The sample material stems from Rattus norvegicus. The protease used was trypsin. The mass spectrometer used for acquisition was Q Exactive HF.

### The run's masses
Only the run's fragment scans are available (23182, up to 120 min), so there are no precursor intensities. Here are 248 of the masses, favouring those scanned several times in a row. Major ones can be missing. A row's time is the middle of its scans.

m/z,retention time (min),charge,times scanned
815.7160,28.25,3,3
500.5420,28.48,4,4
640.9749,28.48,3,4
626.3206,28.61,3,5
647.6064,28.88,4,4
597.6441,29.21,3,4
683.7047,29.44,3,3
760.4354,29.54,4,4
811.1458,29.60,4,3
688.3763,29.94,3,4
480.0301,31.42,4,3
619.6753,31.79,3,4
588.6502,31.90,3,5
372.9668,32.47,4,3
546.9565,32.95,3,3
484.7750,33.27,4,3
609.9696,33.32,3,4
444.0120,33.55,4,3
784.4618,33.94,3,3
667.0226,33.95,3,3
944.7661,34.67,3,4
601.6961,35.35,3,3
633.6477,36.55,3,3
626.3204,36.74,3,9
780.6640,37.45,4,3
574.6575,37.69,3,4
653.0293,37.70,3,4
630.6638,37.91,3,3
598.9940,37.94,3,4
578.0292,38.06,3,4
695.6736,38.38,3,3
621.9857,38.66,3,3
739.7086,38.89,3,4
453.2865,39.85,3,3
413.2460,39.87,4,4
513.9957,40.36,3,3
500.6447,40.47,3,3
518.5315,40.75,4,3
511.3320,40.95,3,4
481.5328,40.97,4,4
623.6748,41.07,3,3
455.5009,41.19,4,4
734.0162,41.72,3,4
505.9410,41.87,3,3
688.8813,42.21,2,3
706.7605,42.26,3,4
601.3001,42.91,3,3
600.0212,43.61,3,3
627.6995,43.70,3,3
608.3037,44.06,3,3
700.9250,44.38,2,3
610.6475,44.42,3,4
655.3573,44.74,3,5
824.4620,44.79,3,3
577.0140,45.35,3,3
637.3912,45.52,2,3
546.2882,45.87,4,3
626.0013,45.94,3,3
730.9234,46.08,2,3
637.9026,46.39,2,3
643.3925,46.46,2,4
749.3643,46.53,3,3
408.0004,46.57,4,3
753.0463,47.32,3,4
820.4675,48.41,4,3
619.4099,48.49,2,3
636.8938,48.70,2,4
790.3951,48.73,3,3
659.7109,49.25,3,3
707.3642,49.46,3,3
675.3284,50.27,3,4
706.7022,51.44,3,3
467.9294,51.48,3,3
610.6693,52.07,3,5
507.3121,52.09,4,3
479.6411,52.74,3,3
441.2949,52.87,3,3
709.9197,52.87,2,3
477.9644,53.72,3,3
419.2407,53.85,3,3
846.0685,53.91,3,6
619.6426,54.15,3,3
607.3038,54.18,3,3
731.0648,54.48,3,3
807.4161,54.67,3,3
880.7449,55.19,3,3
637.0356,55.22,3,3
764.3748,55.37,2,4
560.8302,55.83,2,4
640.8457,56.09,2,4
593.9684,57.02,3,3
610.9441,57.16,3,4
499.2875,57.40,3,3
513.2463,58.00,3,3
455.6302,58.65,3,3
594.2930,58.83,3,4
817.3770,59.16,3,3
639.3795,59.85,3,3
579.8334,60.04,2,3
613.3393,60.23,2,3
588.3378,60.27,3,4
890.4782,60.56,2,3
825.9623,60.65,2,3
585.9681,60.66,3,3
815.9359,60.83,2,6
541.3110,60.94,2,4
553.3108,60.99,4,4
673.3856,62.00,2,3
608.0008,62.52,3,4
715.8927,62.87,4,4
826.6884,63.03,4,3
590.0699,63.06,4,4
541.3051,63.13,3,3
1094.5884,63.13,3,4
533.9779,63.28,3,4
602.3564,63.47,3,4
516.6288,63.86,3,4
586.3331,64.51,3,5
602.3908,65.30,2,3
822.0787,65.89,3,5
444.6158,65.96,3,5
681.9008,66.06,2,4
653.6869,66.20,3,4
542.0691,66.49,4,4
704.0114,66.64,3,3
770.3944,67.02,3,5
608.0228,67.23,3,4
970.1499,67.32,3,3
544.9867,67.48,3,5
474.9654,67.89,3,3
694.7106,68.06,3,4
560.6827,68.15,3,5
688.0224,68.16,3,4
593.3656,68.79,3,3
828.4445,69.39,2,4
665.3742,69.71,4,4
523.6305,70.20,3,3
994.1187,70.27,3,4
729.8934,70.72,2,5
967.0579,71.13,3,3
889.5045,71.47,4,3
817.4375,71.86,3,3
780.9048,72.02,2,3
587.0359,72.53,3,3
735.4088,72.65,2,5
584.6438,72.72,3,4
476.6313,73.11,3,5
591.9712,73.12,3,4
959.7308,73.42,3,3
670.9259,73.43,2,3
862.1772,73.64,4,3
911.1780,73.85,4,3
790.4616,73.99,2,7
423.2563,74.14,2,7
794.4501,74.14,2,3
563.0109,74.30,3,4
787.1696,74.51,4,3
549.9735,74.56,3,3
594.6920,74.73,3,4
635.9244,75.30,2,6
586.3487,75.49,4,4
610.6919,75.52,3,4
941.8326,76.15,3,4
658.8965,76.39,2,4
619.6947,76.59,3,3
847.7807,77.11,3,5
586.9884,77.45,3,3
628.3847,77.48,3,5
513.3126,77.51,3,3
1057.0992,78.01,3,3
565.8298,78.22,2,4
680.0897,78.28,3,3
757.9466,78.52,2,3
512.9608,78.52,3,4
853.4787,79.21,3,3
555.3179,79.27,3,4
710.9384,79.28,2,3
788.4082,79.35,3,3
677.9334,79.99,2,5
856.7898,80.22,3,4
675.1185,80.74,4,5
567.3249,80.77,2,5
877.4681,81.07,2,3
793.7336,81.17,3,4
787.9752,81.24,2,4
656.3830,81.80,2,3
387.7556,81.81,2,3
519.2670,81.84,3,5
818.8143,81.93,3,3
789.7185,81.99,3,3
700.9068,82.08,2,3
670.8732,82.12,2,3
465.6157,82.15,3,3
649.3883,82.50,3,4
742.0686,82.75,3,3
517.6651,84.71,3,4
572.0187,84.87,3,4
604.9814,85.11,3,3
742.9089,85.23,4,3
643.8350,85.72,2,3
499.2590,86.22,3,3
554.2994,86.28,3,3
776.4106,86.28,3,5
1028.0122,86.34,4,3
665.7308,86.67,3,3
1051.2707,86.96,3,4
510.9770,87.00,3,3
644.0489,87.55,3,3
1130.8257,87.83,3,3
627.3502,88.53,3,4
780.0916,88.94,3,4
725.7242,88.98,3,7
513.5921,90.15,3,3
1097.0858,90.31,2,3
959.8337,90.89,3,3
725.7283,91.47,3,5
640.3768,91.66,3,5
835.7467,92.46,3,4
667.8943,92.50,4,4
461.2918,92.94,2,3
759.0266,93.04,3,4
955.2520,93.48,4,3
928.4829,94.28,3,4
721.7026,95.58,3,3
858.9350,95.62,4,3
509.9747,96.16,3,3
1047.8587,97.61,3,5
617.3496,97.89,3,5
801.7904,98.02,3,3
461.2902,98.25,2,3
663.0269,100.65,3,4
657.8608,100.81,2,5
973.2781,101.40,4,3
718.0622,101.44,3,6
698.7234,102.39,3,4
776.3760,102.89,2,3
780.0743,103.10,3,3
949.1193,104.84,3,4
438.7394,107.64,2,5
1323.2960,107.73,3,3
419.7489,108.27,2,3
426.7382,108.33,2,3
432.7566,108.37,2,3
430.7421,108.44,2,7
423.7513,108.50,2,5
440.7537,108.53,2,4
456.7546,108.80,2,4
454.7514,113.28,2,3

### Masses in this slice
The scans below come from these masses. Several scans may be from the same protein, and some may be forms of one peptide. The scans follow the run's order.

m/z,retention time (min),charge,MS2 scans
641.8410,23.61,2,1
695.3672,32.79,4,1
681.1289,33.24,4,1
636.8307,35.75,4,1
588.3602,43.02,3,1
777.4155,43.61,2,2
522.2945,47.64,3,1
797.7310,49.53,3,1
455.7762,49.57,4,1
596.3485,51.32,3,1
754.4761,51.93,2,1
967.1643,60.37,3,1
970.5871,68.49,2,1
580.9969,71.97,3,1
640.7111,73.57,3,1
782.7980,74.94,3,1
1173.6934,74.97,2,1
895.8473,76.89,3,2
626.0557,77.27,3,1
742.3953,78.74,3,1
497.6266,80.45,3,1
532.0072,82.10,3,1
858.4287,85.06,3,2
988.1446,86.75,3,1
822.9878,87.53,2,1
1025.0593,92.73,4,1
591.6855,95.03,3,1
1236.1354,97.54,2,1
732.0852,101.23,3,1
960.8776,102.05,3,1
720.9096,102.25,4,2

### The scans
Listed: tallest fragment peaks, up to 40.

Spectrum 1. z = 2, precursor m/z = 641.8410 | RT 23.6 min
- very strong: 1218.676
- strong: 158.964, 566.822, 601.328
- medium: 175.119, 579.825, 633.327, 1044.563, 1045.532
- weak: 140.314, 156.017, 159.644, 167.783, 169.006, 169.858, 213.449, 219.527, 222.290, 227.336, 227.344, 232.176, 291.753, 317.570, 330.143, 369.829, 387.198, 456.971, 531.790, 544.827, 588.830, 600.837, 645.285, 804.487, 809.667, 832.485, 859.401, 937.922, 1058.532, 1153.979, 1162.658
Shortlist: no confident match

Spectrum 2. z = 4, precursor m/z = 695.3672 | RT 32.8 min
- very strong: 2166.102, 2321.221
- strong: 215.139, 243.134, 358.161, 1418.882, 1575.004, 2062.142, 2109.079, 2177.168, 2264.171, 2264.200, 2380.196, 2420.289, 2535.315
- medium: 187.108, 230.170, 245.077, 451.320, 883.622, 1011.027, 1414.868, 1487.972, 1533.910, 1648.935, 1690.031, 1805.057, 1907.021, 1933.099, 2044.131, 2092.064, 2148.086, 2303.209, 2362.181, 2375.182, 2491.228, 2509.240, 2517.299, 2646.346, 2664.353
Shortlist:
  IEDVGSDEEDDSGK(tmtpro)DK(tmtpro)K(tmtpro) - 0.99
Ions assigned:
215.139 → a2
243.134 → b2
358.161 → b3
451.320 → y1
883.622 → y2
1487.972 → y5
1575.004 → y6
1690.031 → y7
1805.057 → y8

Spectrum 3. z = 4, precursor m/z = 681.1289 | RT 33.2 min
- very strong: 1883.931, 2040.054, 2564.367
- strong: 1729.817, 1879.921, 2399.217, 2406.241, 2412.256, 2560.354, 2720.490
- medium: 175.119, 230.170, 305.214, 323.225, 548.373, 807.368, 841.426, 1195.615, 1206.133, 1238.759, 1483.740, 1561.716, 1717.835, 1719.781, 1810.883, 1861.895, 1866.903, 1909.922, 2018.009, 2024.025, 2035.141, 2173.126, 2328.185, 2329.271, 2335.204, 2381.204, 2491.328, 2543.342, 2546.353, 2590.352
Shortlist:
  (tmtpro)-EEEDK(tmtpro)EDEEK(tmtpro)PK(tmtpro) - 0.90
Ions assigned:
305.214 → whole tag
548.373 → y2
807.368 → b4
1238.759 → y5
1483.740 → b7

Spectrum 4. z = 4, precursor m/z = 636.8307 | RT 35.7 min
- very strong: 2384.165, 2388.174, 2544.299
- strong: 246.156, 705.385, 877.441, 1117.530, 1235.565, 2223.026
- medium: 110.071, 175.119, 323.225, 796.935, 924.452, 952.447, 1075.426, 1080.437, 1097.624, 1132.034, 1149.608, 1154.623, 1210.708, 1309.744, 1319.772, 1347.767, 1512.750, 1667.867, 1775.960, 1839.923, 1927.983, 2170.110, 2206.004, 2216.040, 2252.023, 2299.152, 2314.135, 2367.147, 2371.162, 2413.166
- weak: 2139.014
Shortlist:
  (tmtpro)-REDC(cam)SPADK(tmtpro)PYIEEAR - 0.99
Ions assigned:
175.119 → y1
246.156 → y2
705.385 → b3
796.935 → y11++
877.441 → y7
924.452 → a5
952.447 → b5
1235.565 → b8
1309.744 → y8
1667.867 → b9
1839.923 → y13
1927.983 → b11
2170.110 → b13
2299.152 → b14
2544.299 → precursor

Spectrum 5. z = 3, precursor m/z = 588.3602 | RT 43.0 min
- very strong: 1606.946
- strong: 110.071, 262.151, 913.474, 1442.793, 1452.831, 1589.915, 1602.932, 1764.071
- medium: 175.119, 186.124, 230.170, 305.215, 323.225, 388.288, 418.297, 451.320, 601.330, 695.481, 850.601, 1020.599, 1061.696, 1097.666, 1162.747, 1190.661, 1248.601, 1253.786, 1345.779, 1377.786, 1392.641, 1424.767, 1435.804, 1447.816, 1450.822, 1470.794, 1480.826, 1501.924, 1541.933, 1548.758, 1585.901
Shortlist:
  (tmtpro)-LK(tmtpro)PNTPLESR - 0.99
Ions assigned:
175.119 → y1
262.151 → y2
305.215 → whole tag
418.297 → b1
601.330 → y5
850.601 → b2
913.474 → y8
1061.696 → b4
1162.747 → b5
1345.779 → y9
1501.924 → b8

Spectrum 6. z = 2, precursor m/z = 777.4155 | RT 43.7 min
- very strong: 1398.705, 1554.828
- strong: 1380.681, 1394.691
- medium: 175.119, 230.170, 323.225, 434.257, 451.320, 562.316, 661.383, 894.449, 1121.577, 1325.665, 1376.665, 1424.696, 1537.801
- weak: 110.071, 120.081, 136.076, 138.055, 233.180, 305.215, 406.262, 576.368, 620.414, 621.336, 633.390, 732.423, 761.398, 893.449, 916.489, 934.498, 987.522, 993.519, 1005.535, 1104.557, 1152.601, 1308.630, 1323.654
Shortlist:
  (tmtpro)-EQVANSAFVER - 0.90
Ions assigned:
120.081 → imm. F
175.119 → y1
305.215 → whole tag
406.262 → a1
434.257 → b1
562.316 → b2
621.336 → y5
633.390 → a3
661.383 → b3
732.423 → b4
893.449 → y8

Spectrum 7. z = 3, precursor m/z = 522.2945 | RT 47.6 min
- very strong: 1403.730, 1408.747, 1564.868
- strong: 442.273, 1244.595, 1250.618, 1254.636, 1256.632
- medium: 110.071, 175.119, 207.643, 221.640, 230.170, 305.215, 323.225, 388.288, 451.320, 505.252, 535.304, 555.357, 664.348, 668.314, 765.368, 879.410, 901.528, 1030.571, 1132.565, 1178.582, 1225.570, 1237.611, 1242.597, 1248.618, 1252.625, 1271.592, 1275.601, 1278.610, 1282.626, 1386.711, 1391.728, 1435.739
Shortlist:
  (tmtpro)-TEEISEVK(tmtpro) plus a sodium ion in place of a proton (+21.982 Da), site not determined - 0.30
Ions assigned:
305.215 → whole tag
451.320 → y1
535.304 → b2
664.348 → b3
901.528 → y5
1030.571 → y6
1564.868 → precursor

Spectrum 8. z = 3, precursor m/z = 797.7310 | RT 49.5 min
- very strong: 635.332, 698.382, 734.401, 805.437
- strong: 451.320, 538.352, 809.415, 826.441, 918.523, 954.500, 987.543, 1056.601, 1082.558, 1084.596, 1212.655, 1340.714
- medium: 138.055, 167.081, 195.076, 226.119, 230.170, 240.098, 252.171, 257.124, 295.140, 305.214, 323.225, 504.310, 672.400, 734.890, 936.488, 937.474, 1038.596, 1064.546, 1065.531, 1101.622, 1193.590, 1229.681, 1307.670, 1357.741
Shortlist: unknown

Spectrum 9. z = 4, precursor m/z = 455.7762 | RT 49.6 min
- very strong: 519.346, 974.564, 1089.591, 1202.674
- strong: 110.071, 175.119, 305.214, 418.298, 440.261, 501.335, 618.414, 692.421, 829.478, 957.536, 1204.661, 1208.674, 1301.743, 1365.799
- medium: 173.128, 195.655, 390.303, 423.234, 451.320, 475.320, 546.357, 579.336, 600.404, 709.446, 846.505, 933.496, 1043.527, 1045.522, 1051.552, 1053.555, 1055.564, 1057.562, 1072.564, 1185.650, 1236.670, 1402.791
Shortlist:
  (tmtpro)-ITVLDQHLRPPAR - 0.99
Ions assigned:
110.071 → imm. H
175.119 → y1
305.214 → whole tag
390.303 → a1
418.298 → b1
423.234 → y4-NH3
440.261 → y4
501.335 → b2-H2O
519.346 → b2
579.336 → y5-NH3
600.404 → b3-H2O
618.414 → b3
692.421 → y6-NH3
709.446 → y6
829.478 → y7-NH3
846.505 → y7
957.536 → y8-NH3
974.564 → y8
1072.564 → y9-NH3
1089.591 → y9
1185.650 → y10-NH3
1202.674 → y10
1301.743 → y11
1402.791 → y12

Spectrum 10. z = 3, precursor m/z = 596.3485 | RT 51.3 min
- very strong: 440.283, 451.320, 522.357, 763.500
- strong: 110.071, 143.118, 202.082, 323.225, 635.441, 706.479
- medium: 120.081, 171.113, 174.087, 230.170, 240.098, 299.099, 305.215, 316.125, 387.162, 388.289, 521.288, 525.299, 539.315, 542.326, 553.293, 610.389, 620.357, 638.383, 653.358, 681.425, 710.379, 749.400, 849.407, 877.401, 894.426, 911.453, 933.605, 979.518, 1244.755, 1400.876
Shortlist:
  (tmtpro)-NSNAYGIGALAK(tmtpro) - 0.99
Ions assigned:
143.118 → internal-GI-CO
171.113 → internal-GI
174.087 → internal-SN-CO
202.082 → internal-SN
305.215 → whole tag
451.320 → y1
522.357 → y2
635.441 → y3
706.479 → y4
763.500 → y5
894.426 → b6-NH3
911.453 → b6
933.605 → y7

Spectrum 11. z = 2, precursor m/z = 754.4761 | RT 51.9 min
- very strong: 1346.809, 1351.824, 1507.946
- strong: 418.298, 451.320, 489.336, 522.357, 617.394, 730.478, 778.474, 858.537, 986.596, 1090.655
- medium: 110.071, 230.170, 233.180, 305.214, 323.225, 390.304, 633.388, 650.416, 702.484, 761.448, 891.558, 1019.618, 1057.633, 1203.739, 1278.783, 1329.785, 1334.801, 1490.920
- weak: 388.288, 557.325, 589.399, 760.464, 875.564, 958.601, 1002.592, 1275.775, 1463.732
Shortlist:
  (tmtpro)-LAQIQQAK(tmtpro) - 0.99
Ions assigned:
305.214 → whole tag
390.304 → a1
418.298 → b1
451.320 → y1
489.336 → b2
522.357 → y2
589.399 → a3
617.394 → b3
633.388 → y3-NH3
650.416 → y3
702.484 → a4
730.478 → b4
760.464 → y4-H2O
761.448 → y4-NH3
778.474 → y4
858.537 → b5
891.558 → y5
958.601 → a6
986.596 → b6
1002.592 → y6-NH3
1019.618 → y6
1057.633 → b7
1090.655 → y7
1507.946 → precursor

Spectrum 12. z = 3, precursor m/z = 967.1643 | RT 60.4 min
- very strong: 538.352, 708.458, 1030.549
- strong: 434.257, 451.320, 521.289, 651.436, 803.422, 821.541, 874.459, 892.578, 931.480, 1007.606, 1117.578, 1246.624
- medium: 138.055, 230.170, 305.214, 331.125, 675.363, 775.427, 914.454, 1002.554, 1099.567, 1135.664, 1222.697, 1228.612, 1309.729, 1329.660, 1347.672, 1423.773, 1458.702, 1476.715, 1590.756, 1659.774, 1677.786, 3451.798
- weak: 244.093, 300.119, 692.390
Shortlist:
  (tmtpro)-ESPGQAGVSETENSSQDALGLSK(tmtpro) - 0.99
Ions assigned:
244.093 → internal-EN
305.214 → whole tag
331.125 → internal-ENS
434.257 → b1
451.320 → y1
521.289 → b2
538.352 → y2
651.436 → y3
675.363 → b4
708.458 → y4
775.427 → a5
803.422 → b5
821.541 → y5
874.459 → b6
892.578 → y6
914.454 → b7-NH3
931.480 → b7
1002.554 → a8
1007.606 → y7
1030.549 → b8
1099.567 → b9-H2O
1117.578 → b9
1135.664 → y8
1222.697 → y9
1228.612 → b10-H2O
1246.624 → b10
1309.729 → y10
1329.660 → b11-H2O
1347.672 → b11
1423.773 → y11
1458.702 → b12-H2O
1476.715 → b12
1590.756 → b13
1659.774 → b14-H2O
1677.786 → b14

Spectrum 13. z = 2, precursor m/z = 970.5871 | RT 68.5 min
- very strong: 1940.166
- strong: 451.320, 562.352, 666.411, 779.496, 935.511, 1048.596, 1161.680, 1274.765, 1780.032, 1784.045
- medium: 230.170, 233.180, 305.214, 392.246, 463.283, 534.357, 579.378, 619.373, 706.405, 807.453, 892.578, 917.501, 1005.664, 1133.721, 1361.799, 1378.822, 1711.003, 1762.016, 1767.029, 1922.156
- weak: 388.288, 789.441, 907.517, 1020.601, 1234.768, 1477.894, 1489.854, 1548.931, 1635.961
Shortlist:
  (tmtpro)-SAVGSTQLLLSQK(tmtpro) - 0.99
Ions assigned:
305.214 → whole tag
392.246 → b1
451.320 → y1
463.283 → b2
534.357 → a3
562.352 → b3
579.378 → y2
619.373 → b4
666.411 → y3
706.405 → b5
779.496 → y4
789.441 → b6-H2O
807.453 → b6
892.578 → y5
907.517 → a7
917.501 → b7-H2O
935.511 → b7
1005.664 → y6
1020.601 → a8
1048.596 → b8
1133.721 → y7
1161.680 → b9
1234.768 → y8
1274.765 → b10
1361.799 → b11
1378.822 → y10
1477.894 → y11
1489.854 → b12
1548.931 → y12
1940.166 → precursor

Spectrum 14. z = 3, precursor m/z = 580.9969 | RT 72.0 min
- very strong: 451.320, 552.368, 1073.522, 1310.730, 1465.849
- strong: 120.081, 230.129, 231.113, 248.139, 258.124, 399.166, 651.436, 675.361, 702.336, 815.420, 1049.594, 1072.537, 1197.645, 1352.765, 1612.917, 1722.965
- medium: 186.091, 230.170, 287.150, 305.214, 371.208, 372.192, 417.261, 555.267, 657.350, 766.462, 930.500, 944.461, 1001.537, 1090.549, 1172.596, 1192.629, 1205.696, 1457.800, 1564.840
Shortlist:
  QFLFRPWDVTK(tmtpro) - 0.99
Ions assigned:
120.081 → imm. F
248.139 → a2
258.124 → b2-H2O
305.214 → whole tag
371.208 → b3-H2O
372.192 → b3-NH3
399.166 → internal-PWD
417.261 → internal-LFR
451.320 → y1
552.368 → y2
555.267 → internal-RPWD
651.436 → y3
675.361 → b5-NH3
766.462 → y4
1049.594 → y6
1072.537 → b8-H2O
1073.522 → b8-NH3
1090.549 → b8
1172.596 → b9-NH3
1205.696 → y7
1352.765 → y8
1465.849 → y9
1612.917 → y10

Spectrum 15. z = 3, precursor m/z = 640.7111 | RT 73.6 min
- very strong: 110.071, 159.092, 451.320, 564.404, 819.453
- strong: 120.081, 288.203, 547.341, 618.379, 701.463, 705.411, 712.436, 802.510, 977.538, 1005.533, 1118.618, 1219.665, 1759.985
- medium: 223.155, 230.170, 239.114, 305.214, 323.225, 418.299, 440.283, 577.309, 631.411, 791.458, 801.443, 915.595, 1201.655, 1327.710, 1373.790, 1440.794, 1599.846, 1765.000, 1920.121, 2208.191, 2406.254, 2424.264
Shortlist:
  (tmtpro)-LEASNWLTHIK(tmtpro) - 0.99
Ions assigned:
110.071 → imm. H
159.092 → imm. W
239.114 → internal-TH
305.214 → whole tag
418.299 → b1
451.320 → y1
547.341 → b2
564.404 → y2
618.379 → b3
701.463 → y3
705.411 → b4
791.458 → a5
801.443 → b5-H2O
802.510 → y4
819.453 → b5
915.595 → y5
977.538 → a6
1005.533 → b6
1118.618 → b7
1201.655 → b8-H2O
1219.665 → b8
1373.790 → y9
1920.121 → precursor

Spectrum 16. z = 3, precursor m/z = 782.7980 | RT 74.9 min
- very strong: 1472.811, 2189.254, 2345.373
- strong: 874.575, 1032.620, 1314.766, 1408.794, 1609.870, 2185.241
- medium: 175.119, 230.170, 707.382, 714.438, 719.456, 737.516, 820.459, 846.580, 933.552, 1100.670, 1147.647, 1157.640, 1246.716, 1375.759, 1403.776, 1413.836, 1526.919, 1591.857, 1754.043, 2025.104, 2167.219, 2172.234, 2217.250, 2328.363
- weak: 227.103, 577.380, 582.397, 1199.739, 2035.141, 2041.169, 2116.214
Shortlist:
  (tmtpro)-K(tmtpro)HPEVDVLINFASLR - 0.99
Ions assigned:
175.119 → y1
227.103 → internal-PE
707.382 → y6
737.516 → b1
846.580 → a2
874.575 → b2
933.552 → y8
1032.620 → y9
1100.670 → b4
1147.647 → y10
1199.739 → b5
1246.716 → y11
1314.766 → b6
1375.759 → y12
1413.836 → b7
1472.811 → y13
1526.919 → b8
1591.857 → y14-H2O
1609.870 → y14
1754.043 → b10
2041.169 → b13-H2O

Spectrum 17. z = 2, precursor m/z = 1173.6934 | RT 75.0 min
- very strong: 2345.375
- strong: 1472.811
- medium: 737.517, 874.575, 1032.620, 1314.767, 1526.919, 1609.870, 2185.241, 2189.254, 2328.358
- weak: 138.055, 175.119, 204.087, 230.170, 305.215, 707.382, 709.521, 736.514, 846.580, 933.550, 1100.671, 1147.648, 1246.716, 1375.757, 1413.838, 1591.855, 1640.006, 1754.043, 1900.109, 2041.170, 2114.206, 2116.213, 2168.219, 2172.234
The same neutral mass as scan 16, in a different charge state and at about the same time. Recurring here: that scan's y6, y8, y9, y10, y11, y12, y13 and y14.
Shortlist:
  (tmtpro)-K(tmtpro)HPEVDVLINFASLR - 0.99
Ions assigned:
175.119 → y1
305.215 → whole tag
707.382 → y6
709.521 → a1
737.517 → b1
846.580 → a2
874.575 → b2
933.550 → y8
1032.620 → y9
1100.671 → b4
1147.648 → y10
1246.716 → y11
1314.767 → b6
1375.757 → y12
1413.838 → b7
1472.811 → y13
1526.919 → b8
1591.855 → y14-H2O
1609.870 → y14
1640.006 → b9
1754.043 → b10
2041.170 → b13-H2O

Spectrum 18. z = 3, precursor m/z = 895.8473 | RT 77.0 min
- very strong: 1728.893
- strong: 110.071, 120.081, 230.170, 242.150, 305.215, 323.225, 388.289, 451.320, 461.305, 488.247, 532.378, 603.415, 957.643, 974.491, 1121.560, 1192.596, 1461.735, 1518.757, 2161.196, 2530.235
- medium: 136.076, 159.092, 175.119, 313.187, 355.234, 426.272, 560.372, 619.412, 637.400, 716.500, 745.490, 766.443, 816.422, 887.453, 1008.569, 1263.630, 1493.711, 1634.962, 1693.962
Shortlist:
  GALLAVK(tmtpro)PLGPTAAFSASQIPSER - 0.99
Ions assigned:
120.081 → imm. F
175.119 → y1
242.150 → b3
305.215 → whole tag
355.234 → b4
426.272 → b5
488.247 → y4
532.378 → internal-VK(tmtpro)
603.415 → internal-AVK(tmtpro)
716.500 → internal-LAVK(tmtpro)
816.422 → y7
887.453 → y8
957.643 → b7
974.491 → y9
1121.560 → y10
1192.596 → y11
1263.630 → y12
1461.735 → y14
1518.757 → y15
1728.893 → y17
2161.196 → y18

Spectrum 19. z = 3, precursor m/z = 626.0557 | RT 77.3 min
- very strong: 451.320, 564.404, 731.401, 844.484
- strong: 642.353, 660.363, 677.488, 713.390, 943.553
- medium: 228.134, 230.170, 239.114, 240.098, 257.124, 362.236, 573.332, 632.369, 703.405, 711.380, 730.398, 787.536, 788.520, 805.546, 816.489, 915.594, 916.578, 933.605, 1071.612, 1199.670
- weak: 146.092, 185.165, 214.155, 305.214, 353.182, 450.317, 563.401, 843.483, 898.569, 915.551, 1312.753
Shortlist:
  (tmtpro)-GPNSALVQQLIK(tmtpro) - 0.99
Ions assigned:
228.134 → internal-VQ
257.124 → internal-QQ
305.214 → whole tag
362.236 → b1
451.320 → y1
564.404 → y2
573.332 → b3
632.369 → a4
642.353 → b4-H2O
660.363 → b4
677.488 → y3
703.405 → a5
713.390 → b5-H2O
731.401 → b5
787.536 → y4-H2O
788.520 → y4-NH3
805.546 → y4
816.489 → a6
844.484 → b6
916.578 → y5-NH3
933.605 → y5
943.553 → b7
1071.612 → b8
1199.670 → b9
1312.753 → b10

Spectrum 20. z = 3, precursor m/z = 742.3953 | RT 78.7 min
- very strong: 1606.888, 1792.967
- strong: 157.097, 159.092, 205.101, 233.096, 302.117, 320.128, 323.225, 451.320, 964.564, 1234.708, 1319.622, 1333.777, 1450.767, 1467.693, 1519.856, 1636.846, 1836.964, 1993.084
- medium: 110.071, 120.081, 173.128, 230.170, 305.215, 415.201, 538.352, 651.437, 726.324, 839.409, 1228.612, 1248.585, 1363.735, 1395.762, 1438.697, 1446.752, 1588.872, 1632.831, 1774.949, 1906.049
Shortlist:
  TMSLWSWVNRPSELSK(tmtpro) - 0.99
Ions assigned:
159.092 → imm. W
205.101 → a2
233.096 → b2
302.117 → b3-H2O
305.215 → whole tag
320.128 → b3
415.201 → b4-H2O
451.320 → y1
538.352 → y2
651.437 → y3
964.564 → y6
1234.708 → y8
1333.777 → y9
1519.856 → y10
1588.872 → y11-H2O
1606.888 → y11
1774.949 → y12-H2O
1792.967 → y12
1906.049 → y13
1993.084 → y14

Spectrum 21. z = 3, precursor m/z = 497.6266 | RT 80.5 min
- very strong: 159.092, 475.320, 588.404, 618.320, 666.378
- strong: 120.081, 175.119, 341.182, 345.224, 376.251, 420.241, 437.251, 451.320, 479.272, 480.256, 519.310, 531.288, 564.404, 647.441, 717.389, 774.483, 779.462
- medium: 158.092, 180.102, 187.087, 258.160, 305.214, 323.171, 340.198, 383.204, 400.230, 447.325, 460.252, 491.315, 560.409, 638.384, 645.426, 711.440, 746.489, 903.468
Shortlist:
  (tmtpro)-AVLWVSADGLR - 0.99
Ions assigned:
158.092 → y1-NH3
159.092 → imm. W
175.119 → y1
305.214 → whole tag
345.224 → y3
376.251 → b1
447.325 → a2
460.252 → y4
475.320 → b2
531.288 → y5
560.409 → a3
588.404 → b3
618.320 → y6
717.389 → y7
746.489 → a4
774.483 → b4
903.468 → y8

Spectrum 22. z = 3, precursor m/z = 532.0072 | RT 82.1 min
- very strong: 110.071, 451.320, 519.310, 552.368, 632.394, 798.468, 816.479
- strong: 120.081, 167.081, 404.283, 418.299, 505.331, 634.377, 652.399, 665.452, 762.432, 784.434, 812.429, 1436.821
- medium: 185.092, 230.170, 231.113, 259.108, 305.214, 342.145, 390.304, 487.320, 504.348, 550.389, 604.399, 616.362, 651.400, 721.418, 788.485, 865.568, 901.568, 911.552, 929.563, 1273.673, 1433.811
Shortlist:
  (tmtpro)-VDIPSIITK(tmtpro) - 0.99
Ions assigned:
167.081 → internal-PS-H2O
185.092 → internal-PS
305.214 → whole tag
404.283 → b1
451.320 → y1
519.310 → b2
552.368 → y2
604.399 → a3
632.394 → b3
665.452 → y3
788.485 → a5
798.468 → b5-H2O
816.479 → b5
865.568 → y5
901.568 → a6
911.552 → b6-H2O
929.563 → b6

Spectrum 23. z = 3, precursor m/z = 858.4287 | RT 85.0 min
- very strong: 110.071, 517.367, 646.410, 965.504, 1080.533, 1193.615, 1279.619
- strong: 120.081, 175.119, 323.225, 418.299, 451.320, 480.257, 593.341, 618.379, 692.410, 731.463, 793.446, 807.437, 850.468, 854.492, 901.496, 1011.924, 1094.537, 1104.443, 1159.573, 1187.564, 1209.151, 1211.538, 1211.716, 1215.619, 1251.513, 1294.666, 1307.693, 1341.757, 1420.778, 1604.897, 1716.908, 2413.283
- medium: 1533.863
Shortlist:
  (tmtpro)-IVEM(ox)GDENATLDGTDVLFTGR - 0.99
Ions assigned:
120.081 → imm. F
175.119 → y1
418.299 → b1
480.257 → y4
517.367 → b2
593.341 → y5
646.410 → b3
692.410 → y6
793.446 → b4
807.437 → y7
850.468 → b5
901.496 → b6-CH4SO
965.504 → b6
1080.533 → y10
1094.537 → b7
1193.615 → y11
1215.619 → b9-CH4SO
1279.619 → b9
1294.666 → y12

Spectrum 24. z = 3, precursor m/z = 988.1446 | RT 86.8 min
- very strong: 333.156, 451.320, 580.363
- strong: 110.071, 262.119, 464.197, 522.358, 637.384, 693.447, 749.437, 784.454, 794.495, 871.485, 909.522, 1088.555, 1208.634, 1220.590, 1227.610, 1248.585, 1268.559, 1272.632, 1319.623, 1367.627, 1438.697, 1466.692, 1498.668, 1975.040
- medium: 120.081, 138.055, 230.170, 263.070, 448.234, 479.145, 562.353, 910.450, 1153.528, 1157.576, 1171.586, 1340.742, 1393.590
Shortlist:
  NFAMIGLGC(cam)GEGGEVVVTDM(ox)DTIEK(tmtpro) - 0.90
Ions assigned:
120.081 → imm. F
262.119 → b2
263.070 → internal-DM(ox)
333.156 → b3
451.320 → y1
464.197 → b4
479.145 → internal-TDM(ox)D
562.353 → y2-H2O
580.363 → y2
693.447 → y3
794.495 → y4
909.522 → y5
1171.586 → y7
1208.634 → y8-CH4SO
1272.632 → y8
1393.590 → b14

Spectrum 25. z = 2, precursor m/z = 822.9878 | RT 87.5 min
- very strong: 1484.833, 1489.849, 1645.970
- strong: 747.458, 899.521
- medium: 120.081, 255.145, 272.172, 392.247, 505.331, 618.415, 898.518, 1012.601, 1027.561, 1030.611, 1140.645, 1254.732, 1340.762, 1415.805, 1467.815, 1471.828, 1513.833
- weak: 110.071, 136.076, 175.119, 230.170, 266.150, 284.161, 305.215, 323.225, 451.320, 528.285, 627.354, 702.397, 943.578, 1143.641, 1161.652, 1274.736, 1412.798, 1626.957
Shortlist:
  (tmtpro)-SLIEPVSMIVPR - 0.99
Ions assigned:
175.119 → y1
255.145 → y2-NH3
266.150 → internal-PVS-H2O
272.172 → y2
284.161 → internal-PVS
305.215 → whole tag
392.247 → b1
505.331 → b2
528.285 → internal-PVSMI
618.415 → b3
627.354 → internal-PVSMIV
702.397 → y6
747.458 → b4
898.518 → y8
943.578 → b6
1012.601 → b7-H2O
1027.561 → y9
1030.611 → b7
1140.645 → y10
1143.641 → b8-H2O
1161.652 → b8
1274.736 → b9

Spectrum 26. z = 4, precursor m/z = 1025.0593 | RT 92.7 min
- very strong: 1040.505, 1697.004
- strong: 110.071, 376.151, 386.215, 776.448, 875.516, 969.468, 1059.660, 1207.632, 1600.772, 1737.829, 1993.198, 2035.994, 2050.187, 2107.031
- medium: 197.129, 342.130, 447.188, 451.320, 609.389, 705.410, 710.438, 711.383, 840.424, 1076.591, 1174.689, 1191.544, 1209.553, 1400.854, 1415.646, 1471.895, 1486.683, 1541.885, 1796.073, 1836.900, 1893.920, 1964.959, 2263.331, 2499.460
Shortlist:
  (tmtpro)-MGFAEEAPYDAIHVGAAAPVVPQALIDQLK(tmtpro)PGGR - 0.90
Ions assigned:
110.071 → imm. H
197.129 → internal-PV
376.151 → internal-PYD
386.215 → y4
447.188 → internal-APYD
711.383 → b4
840.424 → b5
969.468 → b6
1040.505 → b7
1059.660 → y7
1174.689 → y8
1400.854 → y10
1415.646 → b10
1471.895 → y11
1486.683 → b11
1697.004 → y13
1796.073 → y14

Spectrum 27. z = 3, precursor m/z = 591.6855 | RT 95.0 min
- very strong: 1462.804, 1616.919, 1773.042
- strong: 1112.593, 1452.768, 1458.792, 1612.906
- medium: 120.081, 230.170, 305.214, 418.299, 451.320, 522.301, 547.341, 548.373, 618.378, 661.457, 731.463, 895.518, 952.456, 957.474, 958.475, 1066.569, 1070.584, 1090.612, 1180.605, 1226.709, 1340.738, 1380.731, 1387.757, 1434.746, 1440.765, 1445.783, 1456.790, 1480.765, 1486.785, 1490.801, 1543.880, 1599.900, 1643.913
Shortlist:
  (tmtpro)-LEALFPDLPK(tmtpro) + a sodium ion in place of a proton (+21.982 Da) (site open) - 0.90
Ions assigned:
120.081 → imm. F
305.214 → whole tag
418.299 → b1
451.320 → y1
547.341 → b2
548.373 → y2
618.378 → b3
661.457 → y3
731.463 → b4
895.518 → y5
1112.593 → b7
1226.709 → y8
1773.042 → precursor

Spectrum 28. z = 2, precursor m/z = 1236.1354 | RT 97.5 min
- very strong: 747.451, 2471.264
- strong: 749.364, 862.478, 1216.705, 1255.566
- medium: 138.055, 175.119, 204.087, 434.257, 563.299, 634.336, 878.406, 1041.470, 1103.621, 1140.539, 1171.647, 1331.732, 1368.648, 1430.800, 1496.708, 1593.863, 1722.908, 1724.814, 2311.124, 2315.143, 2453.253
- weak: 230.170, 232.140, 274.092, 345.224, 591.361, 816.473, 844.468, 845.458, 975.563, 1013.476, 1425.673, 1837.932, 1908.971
Shortlist:
  (tmtpro)-EEADEYVDIGALN(deam)GVFVLGR - 0.99
Ions assigned:
175.119 → y1
232.140 → y2
345.224 → y3
434.257 → b1
563.299 → b2
591.361 → y5
634.336 → b3
747.451 → y7
749.364 → b4
845.458 → y8-NH3
862.478 → y8
878.406 → b5
975.563 → y9
1013.476 → a6
1041.470 → b6
1103.621 → y11
1140.539 → b7
1216.705 → y12
1255.566 → b8
1331.732 → y13
1368.648 → b9
1425.673 → b10
1430.800 → y14
1496.708 → b11
1593.863 → y15
1722.908 → y16
1724.814 → b13
1837.932 → y17
1908.971 → y18
2471.264 → precursor

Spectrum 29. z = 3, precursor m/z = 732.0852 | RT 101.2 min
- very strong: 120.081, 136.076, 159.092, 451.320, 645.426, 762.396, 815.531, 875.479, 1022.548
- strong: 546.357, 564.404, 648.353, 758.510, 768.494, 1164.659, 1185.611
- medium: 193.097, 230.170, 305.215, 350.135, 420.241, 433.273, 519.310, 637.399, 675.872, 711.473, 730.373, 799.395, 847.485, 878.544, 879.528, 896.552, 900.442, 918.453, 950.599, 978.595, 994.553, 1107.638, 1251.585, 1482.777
Shortlist:
  (tmtpro)-DVENLFYLQGFLK(tmtpro) - 0.99
Ions assigned:
120.081 → imm. F
136.076 → imm. Y
305.215 → whole tag
420.241 → b1
451.320 → y1
519.310 → b2
564.404 → y2
648.353 → b3
711.473 → y3
762.396 → b4
768.494 → y4
847.485 → a5
875.479 → b5
879.528 → y5-NH3
896.552 → y5
994.553 → a6
1022.548 → b6
1185.611 → b7

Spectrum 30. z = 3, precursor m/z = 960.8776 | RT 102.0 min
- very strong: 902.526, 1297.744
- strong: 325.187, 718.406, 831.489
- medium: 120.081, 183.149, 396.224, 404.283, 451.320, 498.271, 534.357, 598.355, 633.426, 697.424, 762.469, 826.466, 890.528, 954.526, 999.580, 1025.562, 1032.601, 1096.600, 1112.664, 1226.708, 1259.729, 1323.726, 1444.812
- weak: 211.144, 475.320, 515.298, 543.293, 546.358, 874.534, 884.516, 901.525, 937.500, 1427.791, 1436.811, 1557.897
Shortlist:
  (tmtpro)-VAAGDLAPINAFIGGLAAQEVM(ox)K(tmtpro) - 0.99
Ions assigned:
120.081 → imm. F
183.149 → internal-PI-CO
211.144 → internal-PI
325.187 → internal-PIN
396.224 → internal-APIN
404.283 → b1
451.320 → y1
475.320 → b2
534.357 → y2-CH4SO
543.293 → internal-PINAF
546.358 → b3
598.355 → y2
633.426 → y3-CH4SO
697.424 → y3
718.406 → b5
762.469 → y4-CH4SO
826.466 → y4
831.489 → b6
874.534 → a7
884.516 → b7-H2O
890.528 → y5-CH4SO
902.526 → b7
937.500 → y5-NH3
954.526 → y5
999.580 → b8
1025.562 → y6
1032.601 → y7-CH4SO
1096.600 → y7
1112.664 → b9
1226.708 → b10
1259.729 → y10-CH4SO
1297.744 → b11
1323.726 → y10
1427.791 → b12-NH3
1436.811 → y11
1444.812 → b12
1557.897 → b13

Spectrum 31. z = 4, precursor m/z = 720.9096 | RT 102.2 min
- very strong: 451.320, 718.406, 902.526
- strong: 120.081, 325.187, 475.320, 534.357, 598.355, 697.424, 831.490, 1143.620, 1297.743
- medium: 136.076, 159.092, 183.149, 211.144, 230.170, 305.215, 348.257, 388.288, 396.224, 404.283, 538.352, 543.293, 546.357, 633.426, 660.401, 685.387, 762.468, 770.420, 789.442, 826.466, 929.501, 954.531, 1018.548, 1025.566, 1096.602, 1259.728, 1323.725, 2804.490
Same neutral mass as scan 30, in a different charge state and at about the same time. The peaks in common include that scan's y1, y2, y3, y4, y5, y6, y7 and y10.
Shortlist:
  (tmtpro)-VAAGDLAPINAFIGGLAAQEVM(ox)K(tmtpro) - 0.99
Ions assigned:
120.081 → imm. F
183.149 → internal-PI-CO
211.144 → internal-PI
305.215 → whole tag
325.187 → internal-PIN
396.224 → internal-APIN
404.283 → b1
451.320 → y1
475.320 → b2
534.357 → y2-CH4SO
543.293 → internal-PINAF
546.357 → b3
598.355 → y2
633.426 → y3-CH4SO
697.424 → y3
718.406 → b5
762.468 → y4-CH4SO
826.466 → y4
831.490 → b6
902.526 → b7
954.531 → y5
1025.566 → y6
1096.602 → y7
1259.728 → y10-CH4SO
1297.743 → b11
1323.725 → y10

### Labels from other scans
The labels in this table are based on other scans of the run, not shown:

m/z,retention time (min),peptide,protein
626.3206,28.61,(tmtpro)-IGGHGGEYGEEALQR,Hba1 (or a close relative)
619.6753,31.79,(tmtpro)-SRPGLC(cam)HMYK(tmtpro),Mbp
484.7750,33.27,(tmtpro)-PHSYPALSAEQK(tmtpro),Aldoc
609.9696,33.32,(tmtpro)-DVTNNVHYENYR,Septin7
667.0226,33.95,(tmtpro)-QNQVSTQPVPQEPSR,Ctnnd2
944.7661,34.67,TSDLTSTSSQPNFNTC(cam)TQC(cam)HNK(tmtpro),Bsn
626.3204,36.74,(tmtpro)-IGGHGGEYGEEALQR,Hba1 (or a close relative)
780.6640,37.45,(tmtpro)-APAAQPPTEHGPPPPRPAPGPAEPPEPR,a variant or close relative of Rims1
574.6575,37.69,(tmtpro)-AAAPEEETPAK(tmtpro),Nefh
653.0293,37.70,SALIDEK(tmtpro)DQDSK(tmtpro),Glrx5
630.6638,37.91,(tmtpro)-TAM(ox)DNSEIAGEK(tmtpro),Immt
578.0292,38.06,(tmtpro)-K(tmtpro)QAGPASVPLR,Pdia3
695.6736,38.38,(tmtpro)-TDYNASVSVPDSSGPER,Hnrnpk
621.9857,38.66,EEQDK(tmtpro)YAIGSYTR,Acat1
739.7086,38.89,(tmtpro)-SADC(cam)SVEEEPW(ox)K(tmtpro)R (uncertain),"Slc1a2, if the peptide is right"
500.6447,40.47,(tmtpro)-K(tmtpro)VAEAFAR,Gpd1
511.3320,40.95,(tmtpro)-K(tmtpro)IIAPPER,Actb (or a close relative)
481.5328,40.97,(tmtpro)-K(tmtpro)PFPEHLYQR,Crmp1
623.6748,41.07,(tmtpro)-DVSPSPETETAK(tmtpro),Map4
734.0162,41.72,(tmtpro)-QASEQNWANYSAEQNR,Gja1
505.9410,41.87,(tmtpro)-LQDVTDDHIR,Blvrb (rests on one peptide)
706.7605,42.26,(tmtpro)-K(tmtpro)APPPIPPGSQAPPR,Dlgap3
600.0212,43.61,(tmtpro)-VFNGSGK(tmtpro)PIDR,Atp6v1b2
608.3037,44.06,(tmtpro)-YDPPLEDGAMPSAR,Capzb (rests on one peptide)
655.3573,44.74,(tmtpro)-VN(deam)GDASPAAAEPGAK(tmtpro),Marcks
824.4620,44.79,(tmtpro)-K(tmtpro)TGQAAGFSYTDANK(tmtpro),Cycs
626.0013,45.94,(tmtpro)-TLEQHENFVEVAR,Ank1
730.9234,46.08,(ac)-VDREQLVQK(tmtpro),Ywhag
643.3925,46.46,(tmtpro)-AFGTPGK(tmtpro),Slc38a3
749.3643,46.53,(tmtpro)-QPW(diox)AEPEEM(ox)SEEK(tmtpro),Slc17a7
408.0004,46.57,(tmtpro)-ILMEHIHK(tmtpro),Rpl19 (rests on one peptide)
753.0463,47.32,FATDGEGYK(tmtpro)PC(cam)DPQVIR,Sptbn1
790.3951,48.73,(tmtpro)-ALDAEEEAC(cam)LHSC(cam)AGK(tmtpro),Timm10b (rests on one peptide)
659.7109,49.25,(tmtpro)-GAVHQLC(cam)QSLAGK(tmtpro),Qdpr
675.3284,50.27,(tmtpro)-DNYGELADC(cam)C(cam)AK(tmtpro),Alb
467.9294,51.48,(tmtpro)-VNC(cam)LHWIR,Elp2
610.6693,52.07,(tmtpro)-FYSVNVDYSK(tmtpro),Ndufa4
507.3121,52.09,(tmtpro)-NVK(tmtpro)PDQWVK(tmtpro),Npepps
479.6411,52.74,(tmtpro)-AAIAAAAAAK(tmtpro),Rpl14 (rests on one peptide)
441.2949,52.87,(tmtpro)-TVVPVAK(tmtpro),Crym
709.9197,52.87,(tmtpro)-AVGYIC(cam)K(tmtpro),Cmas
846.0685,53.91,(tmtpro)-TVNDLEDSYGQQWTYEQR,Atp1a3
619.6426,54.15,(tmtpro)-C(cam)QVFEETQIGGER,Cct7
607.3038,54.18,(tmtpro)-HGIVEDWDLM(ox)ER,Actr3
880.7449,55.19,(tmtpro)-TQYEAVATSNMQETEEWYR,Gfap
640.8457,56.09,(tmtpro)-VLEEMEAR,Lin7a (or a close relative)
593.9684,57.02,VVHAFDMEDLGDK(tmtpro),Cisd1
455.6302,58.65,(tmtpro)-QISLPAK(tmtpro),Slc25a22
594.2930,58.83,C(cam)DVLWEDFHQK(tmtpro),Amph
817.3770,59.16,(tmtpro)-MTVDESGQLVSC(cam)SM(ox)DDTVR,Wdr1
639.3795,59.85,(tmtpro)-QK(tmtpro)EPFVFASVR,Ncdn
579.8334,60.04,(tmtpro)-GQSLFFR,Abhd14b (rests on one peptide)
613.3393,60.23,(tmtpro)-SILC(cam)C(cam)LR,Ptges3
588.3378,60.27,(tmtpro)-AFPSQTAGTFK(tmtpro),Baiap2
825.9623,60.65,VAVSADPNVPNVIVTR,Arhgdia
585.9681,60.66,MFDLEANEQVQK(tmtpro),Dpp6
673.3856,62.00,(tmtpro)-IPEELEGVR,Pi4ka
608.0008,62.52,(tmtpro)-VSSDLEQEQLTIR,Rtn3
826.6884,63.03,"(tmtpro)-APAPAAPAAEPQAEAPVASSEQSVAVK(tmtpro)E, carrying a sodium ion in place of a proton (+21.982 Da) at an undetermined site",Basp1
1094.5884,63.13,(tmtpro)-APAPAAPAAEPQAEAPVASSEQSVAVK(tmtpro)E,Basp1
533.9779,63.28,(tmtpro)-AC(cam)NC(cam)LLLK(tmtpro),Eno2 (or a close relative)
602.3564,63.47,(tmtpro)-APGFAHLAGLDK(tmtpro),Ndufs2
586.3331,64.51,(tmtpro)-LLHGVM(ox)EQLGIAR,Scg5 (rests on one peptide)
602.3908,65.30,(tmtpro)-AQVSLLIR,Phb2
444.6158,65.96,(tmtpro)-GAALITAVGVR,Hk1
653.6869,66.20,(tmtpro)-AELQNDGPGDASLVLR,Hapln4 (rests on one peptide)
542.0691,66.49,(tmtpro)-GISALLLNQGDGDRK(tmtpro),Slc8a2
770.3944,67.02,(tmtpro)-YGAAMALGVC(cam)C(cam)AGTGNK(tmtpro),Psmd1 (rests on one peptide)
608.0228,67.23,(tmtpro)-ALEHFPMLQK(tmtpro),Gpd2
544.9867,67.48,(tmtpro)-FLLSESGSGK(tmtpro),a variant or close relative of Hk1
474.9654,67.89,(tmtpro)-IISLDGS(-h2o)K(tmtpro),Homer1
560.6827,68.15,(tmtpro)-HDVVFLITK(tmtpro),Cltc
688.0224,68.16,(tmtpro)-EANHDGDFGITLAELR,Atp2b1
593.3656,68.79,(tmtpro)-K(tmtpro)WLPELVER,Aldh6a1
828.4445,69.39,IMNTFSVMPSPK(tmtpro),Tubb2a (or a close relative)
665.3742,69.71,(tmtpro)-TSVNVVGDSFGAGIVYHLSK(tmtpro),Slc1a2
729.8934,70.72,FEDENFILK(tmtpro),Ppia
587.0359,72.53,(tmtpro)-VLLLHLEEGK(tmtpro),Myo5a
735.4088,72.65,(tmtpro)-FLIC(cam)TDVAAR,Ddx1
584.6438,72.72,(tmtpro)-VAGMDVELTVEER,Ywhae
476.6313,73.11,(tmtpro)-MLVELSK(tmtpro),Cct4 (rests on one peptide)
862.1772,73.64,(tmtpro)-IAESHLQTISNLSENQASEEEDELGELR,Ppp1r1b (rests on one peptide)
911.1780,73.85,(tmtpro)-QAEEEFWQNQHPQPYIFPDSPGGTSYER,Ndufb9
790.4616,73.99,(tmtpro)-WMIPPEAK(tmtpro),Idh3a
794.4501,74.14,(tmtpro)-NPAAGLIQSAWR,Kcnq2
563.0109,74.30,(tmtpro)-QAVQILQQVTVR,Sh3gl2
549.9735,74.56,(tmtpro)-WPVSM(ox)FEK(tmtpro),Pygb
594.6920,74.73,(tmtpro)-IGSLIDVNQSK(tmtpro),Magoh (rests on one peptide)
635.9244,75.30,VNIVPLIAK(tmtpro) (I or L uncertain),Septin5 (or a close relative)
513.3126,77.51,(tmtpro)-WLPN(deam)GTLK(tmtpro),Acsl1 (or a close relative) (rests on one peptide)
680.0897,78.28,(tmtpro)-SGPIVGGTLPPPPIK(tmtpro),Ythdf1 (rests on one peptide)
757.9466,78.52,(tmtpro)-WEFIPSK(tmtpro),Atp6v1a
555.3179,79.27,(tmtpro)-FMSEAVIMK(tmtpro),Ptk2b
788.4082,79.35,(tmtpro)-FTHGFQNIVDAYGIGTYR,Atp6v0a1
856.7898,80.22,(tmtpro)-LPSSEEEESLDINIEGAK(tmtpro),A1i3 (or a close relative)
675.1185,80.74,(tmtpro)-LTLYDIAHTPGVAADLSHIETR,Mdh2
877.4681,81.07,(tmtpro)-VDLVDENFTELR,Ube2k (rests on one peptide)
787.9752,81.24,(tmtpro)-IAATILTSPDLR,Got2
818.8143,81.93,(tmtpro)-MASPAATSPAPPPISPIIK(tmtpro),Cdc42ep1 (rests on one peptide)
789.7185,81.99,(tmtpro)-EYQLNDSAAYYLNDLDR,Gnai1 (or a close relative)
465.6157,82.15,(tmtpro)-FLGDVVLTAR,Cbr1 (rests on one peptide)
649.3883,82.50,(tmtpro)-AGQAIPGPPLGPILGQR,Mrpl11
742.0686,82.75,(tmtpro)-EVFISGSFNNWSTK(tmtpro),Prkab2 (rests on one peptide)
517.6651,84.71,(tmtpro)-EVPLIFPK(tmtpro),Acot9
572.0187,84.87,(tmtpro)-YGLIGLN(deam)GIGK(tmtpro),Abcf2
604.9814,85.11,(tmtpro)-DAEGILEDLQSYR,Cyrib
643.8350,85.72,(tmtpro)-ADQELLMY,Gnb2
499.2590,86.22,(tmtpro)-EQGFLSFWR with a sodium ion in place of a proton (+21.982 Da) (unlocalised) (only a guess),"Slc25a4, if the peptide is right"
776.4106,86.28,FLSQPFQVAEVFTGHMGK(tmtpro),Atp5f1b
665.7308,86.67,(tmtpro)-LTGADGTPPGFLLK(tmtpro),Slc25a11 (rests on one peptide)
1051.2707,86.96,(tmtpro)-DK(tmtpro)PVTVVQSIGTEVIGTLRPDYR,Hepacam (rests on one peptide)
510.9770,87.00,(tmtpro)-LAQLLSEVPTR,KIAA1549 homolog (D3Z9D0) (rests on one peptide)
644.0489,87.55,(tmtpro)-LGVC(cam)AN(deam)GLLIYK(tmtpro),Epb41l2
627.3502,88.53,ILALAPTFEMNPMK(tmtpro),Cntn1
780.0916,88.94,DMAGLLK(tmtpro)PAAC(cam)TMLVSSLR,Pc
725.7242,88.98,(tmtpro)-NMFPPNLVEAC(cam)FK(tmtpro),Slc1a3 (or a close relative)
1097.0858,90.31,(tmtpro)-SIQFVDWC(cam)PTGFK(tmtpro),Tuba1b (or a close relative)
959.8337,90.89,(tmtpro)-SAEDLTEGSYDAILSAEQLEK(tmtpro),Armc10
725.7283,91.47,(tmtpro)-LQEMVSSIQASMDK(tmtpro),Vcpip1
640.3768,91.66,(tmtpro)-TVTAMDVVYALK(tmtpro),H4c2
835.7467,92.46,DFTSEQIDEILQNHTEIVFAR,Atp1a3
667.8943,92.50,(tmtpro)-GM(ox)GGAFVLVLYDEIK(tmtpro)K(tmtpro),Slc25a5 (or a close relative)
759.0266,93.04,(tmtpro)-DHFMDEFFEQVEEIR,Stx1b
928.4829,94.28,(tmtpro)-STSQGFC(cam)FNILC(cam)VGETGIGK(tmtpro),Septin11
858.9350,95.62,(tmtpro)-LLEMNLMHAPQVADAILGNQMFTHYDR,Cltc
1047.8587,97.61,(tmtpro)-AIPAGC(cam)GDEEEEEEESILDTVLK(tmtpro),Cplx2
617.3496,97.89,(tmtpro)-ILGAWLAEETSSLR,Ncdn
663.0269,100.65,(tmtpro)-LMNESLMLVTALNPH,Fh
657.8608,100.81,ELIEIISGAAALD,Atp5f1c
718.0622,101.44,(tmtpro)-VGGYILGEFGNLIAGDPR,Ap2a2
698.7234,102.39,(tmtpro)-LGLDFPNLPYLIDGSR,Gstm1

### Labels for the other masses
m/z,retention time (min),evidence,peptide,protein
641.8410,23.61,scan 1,unknown,-
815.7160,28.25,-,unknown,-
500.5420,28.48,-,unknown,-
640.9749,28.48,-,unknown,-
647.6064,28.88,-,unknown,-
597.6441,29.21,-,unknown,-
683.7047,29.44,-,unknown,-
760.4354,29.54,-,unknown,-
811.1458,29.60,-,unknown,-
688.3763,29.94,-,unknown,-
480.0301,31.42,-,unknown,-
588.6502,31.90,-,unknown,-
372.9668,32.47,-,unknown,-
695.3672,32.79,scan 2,IEDVGSDEEDDSGK(tmtpro)DK(tmtpro)K(tmtpro),Hsp90ab1
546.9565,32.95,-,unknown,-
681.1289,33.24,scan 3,(tmtpro)-EEEDK(tmtpro)EDEEK(tmtpro)PK(tmtpro),Hsp90ab1
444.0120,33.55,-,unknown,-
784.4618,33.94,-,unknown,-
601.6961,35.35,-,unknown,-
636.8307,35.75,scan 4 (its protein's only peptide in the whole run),(tmtpro)-REDC(cam)SPADK(tmtpro)PYIEEAR,Cmbl (rests on one peptide)
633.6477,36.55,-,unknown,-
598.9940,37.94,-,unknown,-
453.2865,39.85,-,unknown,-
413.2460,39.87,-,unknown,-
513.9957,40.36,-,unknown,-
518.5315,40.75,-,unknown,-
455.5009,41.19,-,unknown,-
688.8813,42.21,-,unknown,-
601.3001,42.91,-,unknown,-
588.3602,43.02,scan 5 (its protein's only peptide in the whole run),(tmtpro)-LK(tmtpro)PNTPLESR,Elmod1 (rests on one peptide)
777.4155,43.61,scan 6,(tmtpro)-EQVANSAFVER,Hsp90ab1
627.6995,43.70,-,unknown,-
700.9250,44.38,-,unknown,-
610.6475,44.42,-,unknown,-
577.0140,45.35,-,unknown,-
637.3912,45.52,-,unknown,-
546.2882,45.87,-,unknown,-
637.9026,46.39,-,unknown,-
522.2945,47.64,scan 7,"(tmtpro)-TEEISEVK(tmtpro) and a sodium ion in place of a proton (+21.982 Da), position not fixed by the fragments (only a guess)","App, if the peptide is right"
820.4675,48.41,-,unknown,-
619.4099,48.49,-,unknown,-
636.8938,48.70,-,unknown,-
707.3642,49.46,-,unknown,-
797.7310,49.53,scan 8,unknown,-
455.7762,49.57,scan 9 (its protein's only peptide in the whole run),(tmtpro)-ITVLDQHLRPPAR,Atat1 (rests on one peptide)
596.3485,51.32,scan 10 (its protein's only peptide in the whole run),(tmtpro)-NSNAYGIGALAK(tmtpro),Fam131b (rests on one peptide)
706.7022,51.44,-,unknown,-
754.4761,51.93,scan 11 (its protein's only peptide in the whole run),(tmtpro)-LAQIQQAK(tmtpro),Stau1 (rests on one peptide)
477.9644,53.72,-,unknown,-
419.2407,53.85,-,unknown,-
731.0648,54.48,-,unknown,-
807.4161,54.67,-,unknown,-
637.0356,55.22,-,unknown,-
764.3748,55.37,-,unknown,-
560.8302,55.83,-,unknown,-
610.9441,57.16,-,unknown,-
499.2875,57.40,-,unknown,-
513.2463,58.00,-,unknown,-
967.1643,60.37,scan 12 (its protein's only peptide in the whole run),(tmtpro)-ESPGQAGVSETENSSQDALGLSK(tmtpro),Ppfia1 (rests on one peptide)
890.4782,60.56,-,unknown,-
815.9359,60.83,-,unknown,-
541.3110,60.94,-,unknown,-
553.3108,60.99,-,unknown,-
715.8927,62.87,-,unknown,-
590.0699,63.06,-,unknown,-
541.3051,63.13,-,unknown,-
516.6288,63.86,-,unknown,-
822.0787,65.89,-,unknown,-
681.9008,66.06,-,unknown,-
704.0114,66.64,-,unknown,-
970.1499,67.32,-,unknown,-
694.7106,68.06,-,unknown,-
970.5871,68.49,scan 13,(tmtpro)-SAVGSTQLLLSQK(tmtpro),Dlgap3
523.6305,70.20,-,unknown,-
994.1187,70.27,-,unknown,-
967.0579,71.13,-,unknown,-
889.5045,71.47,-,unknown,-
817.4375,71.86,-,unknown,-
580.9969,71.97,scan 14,QFLFRPWDVTK(tmtpro),Uba1
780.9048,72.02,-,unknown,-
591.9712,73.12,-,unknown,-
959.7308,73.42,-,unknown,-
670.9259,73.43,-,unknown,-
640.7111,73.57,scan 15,(tmtpro)-LEASNWLTHIK(tmtpro),Mtmr9
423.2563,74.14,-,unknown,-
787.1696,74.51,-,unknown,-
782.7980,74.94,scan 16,(tmtpro)-K(tmtpro)HPEVDVLINFASLR,Acly
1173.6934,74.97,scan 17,(tmtpro)-K(tmtpro)HPEVDVLINFASLR,Acly
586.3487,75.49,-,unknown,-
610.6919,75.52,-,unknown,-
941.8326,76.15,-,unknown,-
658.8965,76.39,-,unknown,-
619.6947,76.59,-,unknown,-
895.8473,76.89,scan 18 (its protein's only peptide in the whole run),GALLAVK(tmtpro)PLGPTAAFSASQIPSER,Pip5k1c (rests on one peptide)
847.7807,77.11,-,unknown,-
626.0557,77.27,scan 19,(tmtpro)-GPNSALVQQLIK(tmtpro),Ppp6r3
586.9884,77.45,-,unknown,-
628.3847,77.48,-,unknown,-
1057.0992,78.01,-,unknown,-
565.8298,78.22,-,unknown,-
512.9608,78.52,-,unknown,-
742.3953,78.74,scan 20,TMSLWSWVNRPSELSK(tmtpro),Mtmr9
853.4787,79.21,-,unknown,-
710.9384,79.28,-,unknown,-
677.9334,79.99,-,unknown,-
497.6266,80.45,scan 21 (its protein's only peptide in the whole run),(tmtpro)-AVLWVSADGLR,Numb (rests on one peptide)
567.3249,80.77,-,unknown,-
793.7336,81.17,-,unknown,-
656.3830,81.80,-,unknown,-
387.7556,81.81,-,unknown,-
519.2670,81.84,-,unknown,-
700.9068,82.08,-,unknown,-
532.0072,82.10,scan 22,(tmtpro)-VDIPSIITK(tmtpro),Snx14
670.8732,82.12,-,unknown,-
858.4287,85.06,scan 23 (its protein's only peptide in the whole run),(tmtpro)-IVEM(ox)GDENATLDGTDVLFTGR,Ddah2 (rests on one peptide)
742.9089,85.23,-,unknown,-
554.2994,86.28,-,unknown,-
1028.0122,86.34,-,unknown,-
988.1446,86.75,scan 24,NFAMIGLGC(cam)GEGGEVVVTDM(ox)DTIEK(tmtpro),Uba1
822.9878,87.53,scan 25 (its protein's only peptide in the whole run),(tmtpro)-SLIEPVSMIVPR,Coro2a (rests on one peptide)
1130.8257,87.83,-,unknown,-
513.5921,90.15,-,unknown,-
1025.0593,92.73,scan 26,(tmtpro)-MGFAEEAPYDAIHVGAAAPVVPQALIDQLK(tmtpro)PGGR,Pcmt1
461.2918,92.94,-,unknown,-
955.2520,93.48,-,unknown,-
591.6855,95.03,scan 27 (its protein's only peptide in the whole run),"(tmtpro)-LEALFPDLPK(tmtpro), carrying a sodium ion in place of a proton (+21.982 Da) at an undetermined site",Prune1 (rests on one peptide)
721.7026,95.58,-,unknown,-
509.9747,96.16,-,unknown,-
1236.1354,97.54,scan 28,(tmtpro)-EEADEYVDIGALN(deam)GVFVLGR,Acly
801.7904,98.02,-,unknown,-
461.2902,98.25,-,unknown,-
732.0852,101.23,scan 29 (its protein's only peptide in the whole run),(tmtpro)-DVENLFYLQGFLK(tmtpro),Dennd4b (rests on one peptide)
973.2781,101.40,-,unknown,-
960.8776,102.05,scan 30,(tmtpro)-VAAGDLAPINAFIGGLAAQEVM(ox)K(tmtpro),Uba1
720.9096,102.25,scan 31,(tmtpro)-VAAGDLAPINAFIGGLAAQEVM(ox)K(tmtpro),Uba1
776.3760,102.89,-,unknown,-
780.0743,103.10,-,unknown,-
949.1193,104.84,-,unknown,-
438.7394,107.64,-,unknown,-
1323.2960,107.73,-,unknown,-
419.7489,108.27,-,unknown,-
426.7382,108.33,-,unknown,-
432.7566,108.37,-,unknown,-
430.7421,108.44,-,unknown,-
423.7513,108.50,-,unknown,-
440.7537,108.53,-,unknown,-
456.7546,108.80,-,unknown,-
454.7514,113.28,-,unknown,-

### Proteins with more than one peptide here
- Scans 2, 3 and 6: 3 peptides of Heat shock protein HSP 90-beta (Hsp90ab1, P34058). These scans cover residues 238-266 and 492-502 of its 724 residues.
- Scans 14, 24, 30 and 31: 3 peptides of Ubiquitin-like modifier-activating enzyme 1 (Uba1, Q5U300). These scans cover residues 389-411, 486-510 and 516-526 of its 1058 residues.
- Scans 15 and 20: 2 peptides of Myotubularin-related protein 9 (Mtmr9, A6K6G4). These scans cover residues 299-309 and 454-469 of its 549 residues.
- Scans 16, 17 and 28: 2 peptides of ATP-citrate synthase (Acly, P16638). These scans cover residues 561-575 and 1045-1064 of its 1100 residues.